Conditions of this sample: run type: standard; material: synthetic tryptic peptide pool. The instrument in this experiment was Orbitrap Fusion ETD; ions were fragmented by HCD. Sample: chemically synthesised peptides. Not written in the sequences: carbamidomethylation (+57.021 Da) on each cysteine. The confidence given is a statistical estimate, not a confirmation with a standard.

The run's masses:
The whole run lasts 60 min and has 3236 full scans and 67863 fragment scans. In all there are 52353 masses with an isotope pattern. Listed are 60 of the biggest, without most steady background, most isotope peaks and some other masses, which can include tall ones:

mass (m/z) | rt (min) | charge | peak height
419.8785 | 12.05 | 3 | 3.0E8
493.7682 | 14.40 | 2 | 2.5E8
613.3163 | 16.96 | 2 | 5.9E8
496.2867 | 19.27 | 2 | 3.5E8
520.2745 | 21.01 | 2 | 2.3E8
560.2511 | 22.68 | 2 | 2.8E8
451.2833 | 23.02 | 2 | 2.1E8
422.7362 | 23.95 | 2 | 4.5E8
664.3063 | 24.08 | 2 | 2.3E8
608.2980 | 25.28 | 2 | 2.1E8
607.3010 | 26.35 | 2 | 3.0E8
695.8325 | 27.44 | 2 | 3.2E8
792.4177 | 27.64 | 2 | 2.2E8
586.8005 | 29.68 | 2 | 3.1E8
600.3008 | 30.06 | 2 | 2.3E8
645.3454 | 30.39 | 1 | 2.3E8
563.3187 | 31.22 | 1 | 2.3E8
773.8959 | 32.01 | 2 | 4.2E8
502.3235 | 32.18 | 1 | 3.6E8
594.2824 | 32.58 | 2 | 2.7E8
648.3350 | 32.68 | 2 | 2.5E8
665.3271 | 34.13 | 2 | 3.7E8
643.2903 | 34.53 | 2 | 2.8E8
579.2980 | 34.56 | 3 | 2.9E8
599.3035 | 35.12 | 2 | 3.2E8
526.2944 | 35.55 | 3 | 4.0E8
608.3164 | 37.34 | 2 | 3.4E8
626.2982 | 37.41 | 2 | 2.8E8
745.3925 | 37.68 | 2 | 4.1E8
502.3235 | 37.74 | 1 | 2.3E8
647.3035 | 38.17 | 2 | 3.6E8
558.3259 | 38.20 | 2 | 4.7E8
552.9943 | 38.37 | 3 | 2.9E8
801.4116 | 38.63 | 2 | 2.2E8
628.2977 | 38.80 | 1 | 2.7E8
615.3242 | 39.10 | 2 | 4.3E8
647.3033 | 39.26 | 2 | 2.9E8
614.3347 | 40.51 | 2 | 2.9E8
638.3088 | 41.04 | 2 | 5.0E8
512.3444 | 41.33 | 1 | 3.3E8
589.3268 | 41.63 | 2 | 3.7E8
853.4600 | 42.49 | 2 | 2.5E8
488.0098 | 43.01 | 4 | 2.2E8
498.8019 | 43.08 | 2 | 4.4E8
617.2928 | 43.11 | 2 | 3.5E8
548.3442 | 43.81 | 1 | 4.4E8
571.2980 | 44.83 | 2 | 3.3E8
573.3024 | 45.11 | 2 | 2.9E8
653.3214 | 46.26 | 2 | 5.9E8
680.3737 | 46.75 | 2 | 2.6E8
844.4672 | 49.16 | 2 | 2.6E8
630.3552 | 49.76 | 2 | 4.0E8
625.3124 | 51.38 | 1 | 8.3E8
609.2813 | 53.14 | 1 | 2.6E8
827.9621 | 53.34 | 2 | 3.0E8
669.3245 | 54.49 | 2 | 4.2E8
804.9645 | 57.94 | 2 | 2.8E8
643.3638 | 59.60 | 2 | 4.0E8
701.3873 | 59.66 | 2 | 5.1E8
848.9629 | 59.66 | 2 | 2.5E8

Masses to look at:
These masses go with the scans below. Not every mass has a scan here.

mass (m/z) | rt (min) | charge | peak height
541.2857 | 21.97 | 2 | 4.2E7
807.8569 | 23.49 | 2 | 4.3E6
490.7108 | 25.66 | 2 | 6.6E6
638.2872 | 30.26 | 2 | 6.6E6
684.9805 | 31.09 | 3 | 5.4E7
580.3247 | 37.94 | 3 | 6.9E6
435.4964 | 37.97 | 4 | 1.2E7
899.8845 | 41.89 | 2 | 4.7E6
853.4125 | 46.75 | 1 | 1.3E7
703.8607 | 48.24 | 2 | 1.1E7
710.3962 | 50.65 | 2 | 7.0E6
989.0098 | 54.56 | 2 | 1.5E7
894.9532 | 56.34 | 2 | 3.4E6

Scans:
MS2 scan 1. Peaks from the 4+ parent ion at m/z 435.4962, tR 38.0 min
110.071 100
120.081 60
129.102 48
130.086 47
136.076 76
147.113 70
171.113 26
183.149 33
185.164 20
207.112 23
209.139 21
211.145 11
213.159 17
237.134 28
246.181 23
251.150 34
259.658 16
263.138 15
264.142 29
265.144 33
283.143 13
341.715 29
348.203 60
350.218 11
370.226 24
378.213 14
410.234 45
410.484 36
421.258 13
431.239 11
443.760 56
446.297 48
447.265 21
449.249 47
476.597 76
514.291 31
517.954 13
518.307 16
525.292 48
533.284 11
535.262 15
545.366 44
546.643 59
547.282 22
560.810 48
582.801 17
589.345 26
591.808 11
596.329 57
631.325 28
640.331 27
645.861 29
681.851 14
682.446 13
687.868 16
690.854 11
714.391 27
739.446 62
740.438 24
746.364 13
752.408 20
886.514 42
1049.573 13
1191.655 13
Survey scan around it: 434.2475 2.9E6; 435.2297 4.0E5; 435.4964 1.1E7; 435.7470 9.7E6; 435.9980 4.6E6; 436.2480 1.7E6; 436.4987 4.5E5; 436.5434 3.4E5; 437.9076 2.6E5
Peak annotations: y1+ +K = 147.113 | y2+ +V = 246.181 | y4+ +SL = 446.297 | y5+ +V = 545.366 | y6++ +H = 341.715 | y7+ +G = 739.446 | y7++ = 370.226 | y8+ +F = 886.514 | y8++ = 443.760 | y9+ +Y = 1049.573 | y9++ = 525.292 | y10++ +A = 560.810 | y11+ +A = 1191.655 | y11++ = 596.329 | y12++ +V = 645.861 | y13++ +H = 714.391 | y13+++ = 476.597 | y14+++ +L = 514.291 | y15+++ +P = 546.643 | y15++++ = 410.234 | b4+ = 449.249 | b13++ = 690.854 | y1-H2O+ = 129.102 | y1-NH3+ = 130.086 | b13-H2O++ = 681.851 | a2+ = 171.113 | a4+ = 421.258 | precursor-NH3++++ = 431.239 | PL-CO internal = 183.149 | LV-CO internal = 185.164 | HV-CO internal = 209.139 | PL internal = 211.145 | LV internal = 213.159 | HV internal = 237.134 | LH internal = 251.150 | PLH internal = 348.203 | LHV internal = 350.218 | PLHV internal = 447.265 | PLHVA internal = 518.307 | PLHVAA internal = 589.345 | immonium H = 110.071 | immonium F = 120.081 | immonium Y = 136.076 | y15++++ isotope = 410.484 | y7+ isotope = 740.438
Shortlist: {"TPLHVAAYFGHVSLVK": "99%"}

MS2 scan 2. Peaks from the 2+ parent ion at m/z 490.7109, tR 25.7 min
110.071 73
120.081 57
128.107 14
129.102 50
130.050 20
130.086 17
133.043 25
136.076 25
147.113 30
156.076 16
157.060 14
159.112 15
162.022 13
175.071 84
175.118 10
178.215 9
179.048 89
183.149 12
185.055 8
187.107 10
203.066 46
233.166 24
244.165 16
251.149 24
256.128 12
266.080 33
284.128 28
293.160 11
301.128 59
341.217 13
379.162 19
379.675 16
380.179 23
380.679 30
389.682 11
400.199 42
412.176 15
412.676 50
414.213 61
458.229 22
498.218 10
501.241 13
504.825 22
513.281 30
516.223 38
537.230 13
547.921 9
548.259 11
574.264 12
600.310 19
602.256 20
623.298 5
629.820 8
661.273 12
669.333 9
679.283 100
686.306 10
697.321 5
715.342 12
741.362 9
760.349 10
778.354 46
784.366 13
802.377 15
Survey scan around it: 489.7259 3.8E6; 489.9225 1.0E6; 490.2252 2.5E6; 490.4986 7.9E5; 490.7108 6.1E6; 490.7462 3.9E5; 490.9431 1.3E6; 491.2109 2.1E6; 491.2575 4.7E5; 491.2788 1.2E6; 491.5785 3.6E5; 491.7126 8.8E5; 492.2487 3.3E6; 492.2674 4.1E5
Peak annotations: y1+ +C = 179.048 | y2+ +S = 266.080 | y3+ +L = 379.162 | y4+ +H = 516.223 | y5+ +Y = 679.283 | y6+ +V = 778.354 | y6++ = 389.682 | b2+ +DS = 203.066 | b5+ +VYH = 602.256 | b6+ +L = 715.342 | b7+ +S = 802.377 | y4-H2O+ = 498.218 | y5-H2O+ = 661.273 | y6-H2O+ = 760.349 | y6-H2O++ = 380.679 | b2-H2O+ = 185.055 | b3-H2O+ = 284.128 | b7-H2O+ = 784.366 | a2+ = 175.071 | a5+ = 574.264 | SV-CO internal = 159.112 | SV internal = 187.107 | HL internal = 251.149 | YH internal = 301.128 | VYH internal = 400.199 | YHL internal = 414.213 | YHLS internal = 501.241 | VYHL internal = 513.281 | immonium H = 110.071 | immonium C(cam) = 133.043 | immonium Y = 136.076
Shortlist: {"DSVYHLSC": "99%"}

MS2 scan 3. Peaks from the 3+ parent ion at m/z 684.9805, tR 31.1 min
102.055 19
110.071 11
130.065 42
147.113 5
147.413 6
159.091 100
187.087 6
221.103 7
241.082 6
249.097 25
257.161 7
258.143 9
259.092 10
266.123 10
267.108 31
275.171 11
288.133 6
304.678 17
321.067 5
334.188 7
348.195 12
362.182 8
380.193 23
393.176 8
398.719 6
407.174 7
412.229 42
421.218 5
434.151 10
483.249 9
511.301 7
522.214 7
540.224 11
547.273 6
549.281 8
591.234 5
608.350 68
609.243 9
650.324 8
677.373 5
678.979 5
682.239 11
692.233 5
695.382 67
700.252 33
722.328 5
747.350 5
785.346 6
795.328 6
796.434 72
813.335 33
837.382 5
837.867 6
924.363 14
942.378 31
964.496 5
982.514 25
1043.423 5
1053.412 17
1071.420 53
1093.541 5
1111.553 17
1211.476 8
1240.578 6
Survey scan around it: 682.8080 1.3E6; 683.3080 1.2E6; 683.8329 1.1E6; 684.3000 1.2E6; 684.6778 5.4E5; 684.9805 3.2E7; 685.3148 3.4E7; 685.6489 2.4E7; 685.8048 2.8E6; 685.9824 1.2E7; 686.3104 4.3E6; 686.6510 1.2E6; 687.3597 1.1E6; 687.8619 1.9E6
Peak annotations: y1+ +K = 147.113 | y2+ +Q = 275.171 | y3+ +H = 412.229 | y4+ +V = 511.301 | y5+ +P = 608.350 | y5++ = 304.678 | y6+ +S = 695.382 | y6++ = 348.195 | y7+ +T = 796.434 | y7++ = 398.719 | y8+ +W = 982.514 | y9+ +E = 1111.553 | y10+ +E = 1240.578 | y13++ +CCL = 837.382 | b2+ +EH = 267.108 | b3+ +I = 380.193 | b4+ +C = 540.224 | b5+ +C = 700.252 | b6+ +L = 813.335 | b6++ = 407.174 | b7+ +E = 942.378 | b8+ +E = 1071.420 | y2-H2O+ = 257.161 | y2-NH3+ = 258.143 | y6-H2O+ = 677.373 | y8-H2O+ = 964.496 | y8-NH3++ = 483.249 | y9-H2O+ = 1093.541 | y9-H2O++ = 547.273 | b2-H2O+ = 249.097 | b3-H2O+ = 362.182 | b4-H2O+ = 522.214 | b5-H2O+ = 682.239 | b6-H2O+ = 795.328 | b7-H2O+ = 924.363 | b8-H2O+ = 1053.412 | a1+ = 102.055 | a6+ = 785.346 | a8+ = 1043.423 | precursor-H2O+++ = 678.979 | EE-H2O internal = 241.082 | EE internal = 259.092 | HQ internal = 266.123 | WT internal = 288.133 | CC internal = 321.067 | PVH internal = 334.188 | SPVH internal = 421.218 | ICC internal = 434.151 | immonium H = 110.071 | immonium W = 159.091
Shortlist: {"EHICCLEEWTSPVHQK": "99%"}

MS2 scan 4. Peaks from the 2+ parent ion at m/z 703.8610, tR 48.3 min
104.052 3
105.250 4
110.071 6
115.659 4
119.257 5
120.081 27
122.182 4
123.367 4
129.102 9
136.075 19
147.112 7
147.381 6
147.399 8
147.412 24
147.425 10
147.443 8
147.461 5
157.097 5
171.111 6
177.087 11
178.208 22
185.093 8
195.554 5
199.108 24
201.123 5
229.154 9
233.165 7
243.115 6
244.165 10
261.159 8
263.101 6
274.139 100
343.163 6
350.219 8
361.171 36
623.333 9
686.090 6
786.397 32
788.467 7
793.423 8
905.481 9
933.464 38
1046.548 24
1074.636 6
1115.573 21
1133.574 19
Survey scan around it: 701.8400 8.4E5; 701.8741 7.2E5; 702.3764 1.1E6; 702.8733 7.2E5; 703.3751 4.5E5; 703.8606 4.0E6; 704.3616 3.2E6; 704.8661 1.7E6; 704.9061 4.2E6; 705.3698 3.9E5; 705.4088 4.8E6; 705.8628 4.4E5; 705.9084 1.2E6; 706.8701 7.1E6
Peak annotations: y2+ +TG = 177.087 | y3+ +P = 274.139 | y4+ +S = 361.171 | b3+ +IHV = 350.219 | b5+ +CL = 623.333 | b6+ +Y = 786.397 | b7+ +F = 933.464 | b8+ +I = 1046.548 | b9+ +S = 1133.574 | y4-H2O+ = 343.163 | b9-H2O+ = 1115.573 | a7+ = 905.481 | SP-CO internal = 157.097 | PT-CO internal = 171.111 | SP internal = 185.093 | PT internal = 199.108 | IS internal = 201.123 | FI-CO internal = 233.165 | FI internal = 261.159 | immonium H = 110.071 | immonium F = 120.081 | immonium Y = 136.075
Shortlist: {"IHVCLYFISPTG": "99%"}

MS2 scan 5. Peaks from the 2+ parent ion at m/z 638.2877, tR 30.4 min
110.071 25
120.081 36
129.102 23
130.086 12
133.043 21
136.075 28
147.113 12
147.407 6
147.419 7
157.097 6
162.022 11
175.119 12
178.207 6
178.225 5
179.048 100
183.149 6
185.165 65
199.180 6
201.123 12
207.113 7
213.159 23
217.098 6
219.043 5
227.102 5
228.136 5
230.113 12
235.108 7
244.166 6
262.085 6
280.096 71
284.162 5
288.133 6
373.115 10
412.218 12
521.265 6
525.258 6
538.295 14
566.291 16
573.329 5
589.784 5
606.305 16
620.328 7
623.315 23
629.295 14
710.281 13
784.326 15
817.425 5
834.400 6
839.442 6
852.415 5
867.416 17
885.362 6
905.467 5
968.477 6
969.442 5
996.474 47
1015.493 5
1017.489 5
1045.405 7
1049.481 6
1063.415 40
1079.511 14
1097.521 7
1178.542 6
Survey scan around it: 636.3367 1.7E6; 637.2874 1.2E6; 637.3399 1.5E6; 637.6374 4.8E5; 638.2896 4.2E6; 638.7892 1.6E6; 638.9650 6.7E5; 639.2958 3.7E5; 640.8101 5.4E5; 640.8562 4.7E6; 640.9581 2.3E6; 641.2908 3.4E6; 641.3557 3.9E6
Peak annotations: y1+ +C = 179.048 | y2+ +T = 280.096 | y6+ = 710.281 | y9+ +DTH = 1063.415 | b2+ +LV = 213.159 | b5+ +DTH = 566.291 | b6+ +G = 623.315 | b9+ +PFE = 996.474 | b10+ +T = 1097.521 | y2-H2O+ = 262.085 | y9-H2O+ = 1045.405 | b10-H2O+ = 1079.511 | a2+ = 185.165 | a5+ = 538.295 | a9+ = 968.477 | immonium H = 110.071 | immonium F = 120.081 | immonium C(cam) = 133.043
Shortlist: {"LVDTHGPFETC": "99%"}

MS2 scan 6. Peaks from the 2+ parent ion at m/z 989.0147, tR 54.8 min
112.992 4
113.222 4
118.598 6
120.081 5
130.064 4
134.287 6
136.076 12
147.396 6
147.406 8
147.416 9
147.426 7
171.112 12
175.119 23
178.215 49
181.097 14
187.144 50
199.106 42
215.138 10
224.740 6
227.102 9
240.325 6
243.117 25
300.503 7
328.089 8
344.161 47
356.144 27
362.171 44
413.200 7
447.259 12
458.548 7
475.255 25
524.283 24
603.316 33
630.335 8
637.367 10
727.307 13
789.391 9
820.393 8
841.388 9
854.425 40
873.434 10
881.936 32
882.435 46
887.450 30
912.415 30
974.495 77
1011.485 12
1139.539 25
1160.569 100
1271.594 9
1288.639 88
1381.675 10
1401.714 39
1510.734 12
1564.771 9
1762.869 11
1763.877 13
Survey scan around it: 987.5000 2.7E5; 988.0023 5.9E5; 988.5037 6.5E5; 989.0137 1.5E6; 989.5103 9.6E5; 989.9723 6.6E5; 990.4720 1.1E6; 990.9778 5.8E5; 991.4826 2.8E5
Peak annotations: y1+ +R = 175.119 | y4+ +SYV = 524.283 | y5+ +L = 637.367 | y7+ +SY = 887.450 | y8+ +S = 974.495 | y9+ +W = 1160.569 | y10+ +Q = 1288.639 | y11+ +L = 1401.714 | y12+ +Y = 1564.771 | y14+ +PT = 1762.869 | y14++ = 881.936 | b2+ +TI = 215.138 | y10-NH3+ = 1271.594 | y14-NH3++ = 873.434 | a2+ = 187.144 | PT-CO internal = 171.112 | PT-H2O internal = 181.097 | PT internal = 199.106 | PTY-H2O internal = 344.161 | PTY internal = 362.171 | IPTY internal = 475.255 | PTYLQ internal = 603.316 | PTYLQW internal = 789.391 | immonium Y = 136.076 | y14++ isotope = 882.435 | y14+ isotope = 1763.877
Shortlist: {"TIPTYLQWSSYLSYVR": "99%"}

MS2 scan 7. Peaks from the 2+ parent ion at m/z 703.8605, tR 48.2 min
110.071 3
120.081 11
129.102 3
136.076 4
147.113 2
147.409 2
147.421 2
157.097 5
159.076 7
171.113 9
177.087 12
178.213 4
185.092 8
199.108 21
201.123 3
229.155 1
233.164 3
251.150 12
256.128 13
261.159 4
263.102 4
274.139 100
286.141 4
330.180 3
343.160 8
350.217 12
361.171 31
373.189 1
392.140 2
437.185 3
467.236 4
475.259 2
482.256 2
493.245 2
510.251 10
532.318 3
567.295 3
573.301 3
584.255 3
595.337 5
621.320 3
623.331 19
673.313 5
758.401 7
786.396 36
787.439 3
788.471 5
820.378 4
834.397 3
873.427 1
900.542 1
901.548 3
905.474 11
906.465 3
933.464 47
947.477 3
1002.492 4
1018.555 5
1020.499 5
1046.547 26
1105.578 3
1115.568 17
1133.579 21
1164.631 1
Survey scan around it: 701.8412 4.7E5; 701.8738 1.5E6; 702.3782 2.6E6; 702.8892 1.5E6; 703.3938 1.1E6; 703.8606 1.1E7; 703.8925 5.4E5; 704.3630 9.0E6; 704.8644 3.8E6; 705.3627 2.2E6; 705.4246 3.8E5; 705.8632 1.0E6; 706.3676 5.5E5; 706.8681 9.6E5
Same precursor as scan 4 and at about the same time. Recurring here: scan 4's b5+, b6+, b7+, b8+, b9+, y2+, y3+ and y4+.
Peak annotations: y2+ +TG = 177.087 | y3+ +P = 274.139 | y4+ +S = 361.171 | y6+ +FI = 621.320 | b2+ +IH = 251.150 | b3+ +V = 350.217 | b4+ +C = 510.251 | b5+ +L = 623.331 | b6+ +Y = 786.396 | b7+ +F = 933.464 | b7++ = 467.236 | b8+ +I = 1046.547 | b9+ +S = 1133.579 | b9++ = 567.295 | y2-H2O+ = 159.076 | y3-H2O+ = 256.128 | y4-H2O+ = 343.160 | b9-H2O+ = 1115.568 | a4+ = 482.256 | a5+ = 595.337 | a6+ = 758.401 | a7+ = 905.474 | a8+ = 1018.555 | a9+ = 1105.578 | SP-CO internal = 157.097 | PT-CO internal = 171.113 | SP internal = 185.092 | PT internal = 199.108 | IS internal = 201.123 | FI-CO internal = 233.164 | FI internal = 261.159 | SPT internal = 286.141 | VCL internal = 373.189 | CLY internal = 437.185 | CLYF internal = 584.255 | immonium H = 110.071 | immonium F = 120.081 | immonium Y = 136.076 | a7+ isotope = 906.465
Shortlist: {"IHVCLYFISPTG": "99%"}

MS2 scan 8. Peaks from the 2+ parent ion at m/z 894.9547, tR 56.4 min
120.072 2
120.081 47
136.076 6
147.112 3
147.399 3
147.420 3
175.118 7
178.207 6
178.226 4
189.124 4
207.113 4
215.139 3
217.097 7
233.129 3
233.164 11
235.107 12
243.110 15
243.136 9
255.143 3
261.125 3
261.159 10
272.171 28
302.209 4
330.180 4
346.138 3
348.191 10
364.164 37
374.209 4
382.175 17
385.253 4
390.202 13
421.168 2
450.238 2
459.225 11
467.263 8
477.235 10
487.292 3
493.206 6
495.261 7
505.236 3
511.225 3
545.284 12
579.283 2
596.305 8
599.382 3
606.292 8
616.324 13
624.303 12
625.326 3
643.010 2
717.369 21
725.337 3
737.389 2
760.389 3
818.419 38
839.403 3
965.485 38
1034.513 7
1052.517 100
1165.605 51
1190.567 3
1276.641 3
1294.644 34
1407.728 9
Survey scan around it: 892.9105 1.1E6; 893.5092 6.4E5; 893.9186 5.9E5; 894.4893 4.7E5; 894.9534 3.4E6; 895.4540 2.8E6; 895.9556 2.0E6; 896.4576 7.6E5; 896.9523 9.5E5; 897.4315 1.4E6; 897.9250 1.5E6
Peak annotations: y1+ +R = 175.118 | y2+ +P = 272.171 | y3+ +I = 385.253 | y4+ +C = 545.284 | y5+ +A = 616.324 | y6+ +T = 717.369 | y7+ +T = 818.419 | y8+ +F = 965.485 | y9+ +S = 1052.517 | y10+ +I = 1165.605 | y11+ +E = 1294.644 | y12+ +L = 1407.728 | b2+ +FS = 235.107 | b3+ +F = 382.175 | b4+ +L = 495.261 | b5+ +E = 624.303 | b6+ +I = 737.389 | y2-NH3+ = 255.143 | y9-H2O+ = 1034.513 | y11-H2O+ = 1276.641 | b2-H2O+ = 217.097 | b3-H2O+ = 364.164 | b5-H2O+ = 606.292 | a2+ = 207.113 | a4+ = 467.263 | a5+ = 596.305 | LE-CO internal = 215.139 | FL-CO internal = 233.164 | LE internal = 243.136 | FL internal = 261.159 | SFL-H2O internal = 330.180 | SFL internal = 348.191 | FLE internal = 390.202 | SFLE internal = 477.235 | immonium F = 120.081
Shortlist: {"FSFLEISFTTACIPR": "99%"}

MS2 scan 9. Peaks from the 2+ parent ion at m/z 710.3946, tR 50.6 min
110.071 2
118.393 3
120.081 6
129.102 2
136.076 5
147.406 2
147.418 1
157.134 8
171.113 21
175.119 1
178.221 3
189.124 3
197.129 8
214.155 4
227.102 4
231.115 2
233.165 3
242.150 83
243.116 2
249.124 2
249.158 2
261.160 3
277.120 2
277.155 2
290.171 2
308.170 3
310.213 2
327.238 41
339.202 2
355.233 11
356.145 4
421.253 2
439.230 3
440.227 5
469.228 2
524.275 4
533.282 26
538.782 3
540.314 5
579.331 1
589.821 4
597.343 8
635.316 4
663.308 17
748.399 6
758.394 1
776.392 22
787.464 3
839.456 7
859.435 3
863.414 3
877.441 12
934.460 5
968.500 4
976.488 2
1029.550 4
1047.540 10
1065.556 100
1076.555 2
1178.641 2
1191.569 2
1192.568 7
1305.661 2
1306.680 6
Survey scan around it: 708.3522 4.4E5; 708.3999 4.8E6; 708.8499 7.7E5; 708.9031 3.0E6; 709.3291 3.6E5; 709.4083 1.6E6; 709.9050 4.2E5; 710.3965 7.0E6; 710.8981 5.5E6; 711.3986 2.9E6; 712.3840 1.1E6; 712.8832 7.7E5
Peak annotations: y2+ +GL = 189.124 | y3+ +T = 290.171 | y5+ +HL = 540.314 | y8+ +EIG = 839.456 | y9+ +E = 968.500 | y10+ +P = 1065.556 | y10++ = 533.282 | y11+ +I = 1178.641 | y11++ = 589.821 | b2+ +IG = 171.113 | b3+ +A = 242.150 | b4+ +I = 355.233 | y6-H2O+ = 579.331 | y10-H2O+ = 1047.540 | y10-H2O++ = 524.275 | a3+ = 214.155 | a4+ = 327.238 | PE internal = 227.102 | IGH internal = 308.170 | GAIP internal = 339.202 | PEE internal = 356.145 | IGHL internal = 421.253 | IPEE internal = 469.228 | PEEIGH internal = 663.308 | immonium H = 110.071
Shortlist: {"IGAIPEEIGHLTGL": "99%"}

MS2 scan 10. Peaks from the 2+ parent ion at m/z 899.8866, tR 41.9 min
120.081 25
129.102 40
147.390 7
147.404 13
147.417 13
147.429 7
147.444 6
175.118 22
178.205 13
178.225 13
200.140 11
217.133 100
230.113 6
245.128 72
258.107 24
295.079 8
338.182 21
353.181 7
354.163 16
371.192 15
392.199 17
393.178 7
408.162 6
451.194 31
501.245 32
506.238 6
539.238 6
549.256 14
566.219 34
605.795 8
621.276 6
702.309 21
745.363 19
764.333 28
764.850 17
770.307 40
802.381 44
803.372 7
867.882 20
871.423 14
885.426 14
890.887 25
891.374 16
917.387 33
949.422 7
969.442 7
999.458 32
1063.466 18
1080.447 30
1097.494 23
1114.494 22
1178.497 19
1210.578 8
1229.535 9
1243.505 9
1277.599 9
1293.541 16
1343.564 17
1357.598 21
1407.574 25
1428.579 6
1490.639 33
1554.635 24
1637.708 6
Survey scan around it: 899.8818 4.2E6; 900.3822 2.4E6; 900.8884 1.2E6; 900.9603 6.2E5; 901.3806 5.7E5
Peak annotations: y1+ +R = 175.118 | y2+ +Y = 338.182 | y3+ +Y = 501.245 | y5+ +PF = 745.363 | y6+ +G = 802.381 | y7+ +M[+15.9949] = 949.422 | y8+ +N = 1063.466 | y9+ +D = 1178.497 | y10+ +D = 1293.541 | y11+ +N = 1407.574 | y12+ +F = 1554.635 | b2+ +PF = 245.128 | b3+ +F = 392.199 | b4+ +N = 506.238 | b5+ +D = 621.276 | y7-CH4SO+ = 885.426 | y8-CH4SO+ = 999.458 | y9-CH4SO+ = 1114.494 | y10-CH4SO+ = 1229.535 | y11-CH4SO+ = 1343.564 | y12-CH4SO+ = 1490.639 | y13-CH4SO+ = 1637.708 | a2+ = 217.133 | precursor-CH4SO++ = 867.882 | precursor-H2O++ = 890.887 | precursor-NH3++ = 891.374 | immonium F = 120.081 | y6+ isotope = 803.372
Shortlist: {"PFFNDDNM[+15.9949]GPFYYR": "90%"}

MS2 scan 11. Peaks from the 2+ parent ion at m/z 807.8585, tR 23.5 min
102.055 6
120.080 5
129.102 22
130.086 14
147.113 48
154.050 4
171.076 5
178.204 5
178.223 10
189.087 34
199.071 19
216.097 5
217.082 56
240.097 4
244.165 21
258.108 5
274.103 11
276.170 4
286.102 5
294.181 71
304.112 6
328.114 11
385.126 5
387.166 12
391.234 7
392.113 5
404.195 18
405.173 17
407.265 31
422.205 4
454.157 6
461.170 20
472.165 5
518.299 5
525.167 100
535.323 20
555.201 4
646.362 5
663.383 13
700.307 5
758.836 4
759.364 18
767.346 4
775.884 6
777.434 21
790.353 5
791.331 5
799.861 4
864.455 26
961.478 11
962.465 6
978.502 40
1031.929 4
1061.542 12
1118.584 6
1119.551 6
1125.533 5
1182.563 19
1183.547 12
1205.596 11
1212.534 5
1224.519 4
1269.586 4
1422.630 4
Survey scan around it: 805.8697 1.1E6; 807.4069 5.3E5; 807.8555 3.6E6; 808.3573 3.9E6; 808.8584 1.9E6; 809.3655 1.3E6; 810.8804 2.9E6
Peak annotations: y1+ +K = 147.113 | y2+ +F = 294.181 | y3+ +L = 407.265 | y4+ +Q = 535.323 | y5+ +Q = 663.383 | y7+ +SN = 864.455 | y8+ +N = 978.502 | y9+ +M[+15.9949] = 1125.533 | y11+ +GS = 1269.586 | b2+ +ES = 217.082 | y1-H2O+ = 129.102 | y1-NH3+ = 130.086 | y2-H2O+ = 276.170 | y4-NH3+ = 518.299 | y5-NH3+ = 646.362 | y8-NH3+ = 961.478 | y9-CH4SO+ = 1061.542 | y11-CH4SO+ = 1205.596 | b2-H2O+ = 199.071 | b3-H2O+ = 328.114 | b5-H2O+ = 472.165 | a1+ = 102.055 | a2+ = 189.087 | SEG internal = 274.103 | immonium F = 120.080 | y8-NH3+ isotope = 962.465
Shortlist: {"ESEGSM[+15.9949]NSNQQLFK": "99%"}

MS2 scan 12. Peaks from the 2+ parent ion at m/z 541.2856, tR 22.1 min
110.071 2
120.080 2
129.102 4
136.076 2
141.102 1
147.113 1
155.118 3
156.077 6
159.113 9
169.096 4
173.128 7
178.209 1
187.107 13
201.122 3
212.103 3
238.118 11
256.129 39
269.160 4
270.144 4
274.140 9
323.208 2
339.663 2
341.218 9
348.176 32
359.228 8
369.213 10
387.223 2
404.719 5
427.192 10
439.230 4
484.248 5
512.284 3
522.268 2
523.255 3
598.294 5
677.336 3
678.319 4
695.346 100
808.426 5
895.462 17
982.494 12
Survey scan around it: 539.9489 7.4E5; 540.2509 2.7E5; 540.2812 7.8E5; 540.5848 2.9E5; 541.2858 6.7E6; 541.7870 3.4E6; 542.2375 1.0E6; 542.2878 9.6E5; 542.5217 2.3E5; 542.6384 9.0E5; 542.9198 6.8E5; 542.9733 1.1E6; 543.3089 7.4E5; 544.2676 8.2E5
Peak annotations: y1+ +H = 156.077 | y2+ +I = 269.160 | y4+ +SQ = 484.248 | y5+ +N = 598.294 | y6+ +P = 695.346 | y6++ = 348.176 | y7+ +L = 808.426 | y7++ = 404.719 | y8+ +S = 895.462 | y9+ +S = 982.494 | b2+ +VS = 187.107 | b3+ +S = 274.140 | b4+ +L = 387.223 | y6-H2O+ = 677.336 | y6-NH3+ = 678.319 | y6-NH3++ = 339.663 | y8-H2O++ = 439.230 | b2-H2O+ = 169.096 | b3-H2O+ = 256.129 | b4-H2O+ = 369.213 | a2+ = 159.113 | a4+ = 359.228 | SL-CO internal = 173.128 | SL internal = 201.122 | PN internal = 212.103 | PNSQ internal = 427.192 | immonium H = 110.071
Shortlist: {"VSSLPNSQIH": "99%"}

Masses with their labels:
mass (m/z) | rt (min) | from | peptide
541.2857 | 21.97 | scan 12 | VSSLPNSQIH
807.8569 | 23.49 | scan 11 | ESEGSM[+15.9949]NSNQQLFK
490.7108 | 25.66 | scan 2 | DSVYHLSC
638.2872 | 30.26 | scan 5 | LVDTHGPFETC
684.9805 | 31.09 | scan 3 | EHICCLEEWTSPVHQK
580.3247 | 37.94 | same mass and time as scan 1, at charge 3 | TPLHVAAYFGHVSLVK
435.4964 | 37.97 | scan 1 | TPLHVAAYFGHVSLVK
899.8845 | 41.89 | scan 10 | PFFNDDNM[+15.9949]GPFYYR
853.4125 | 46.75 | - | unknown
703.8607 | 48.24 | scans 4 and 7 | IHVCLYFISPTG
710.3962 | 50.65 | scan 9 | IGAIPEEIGHLTGL
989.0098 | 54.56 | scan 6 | TIPTYLQWSSYLSYVR
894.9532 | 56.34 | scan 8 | FSFLEISFTTACIPR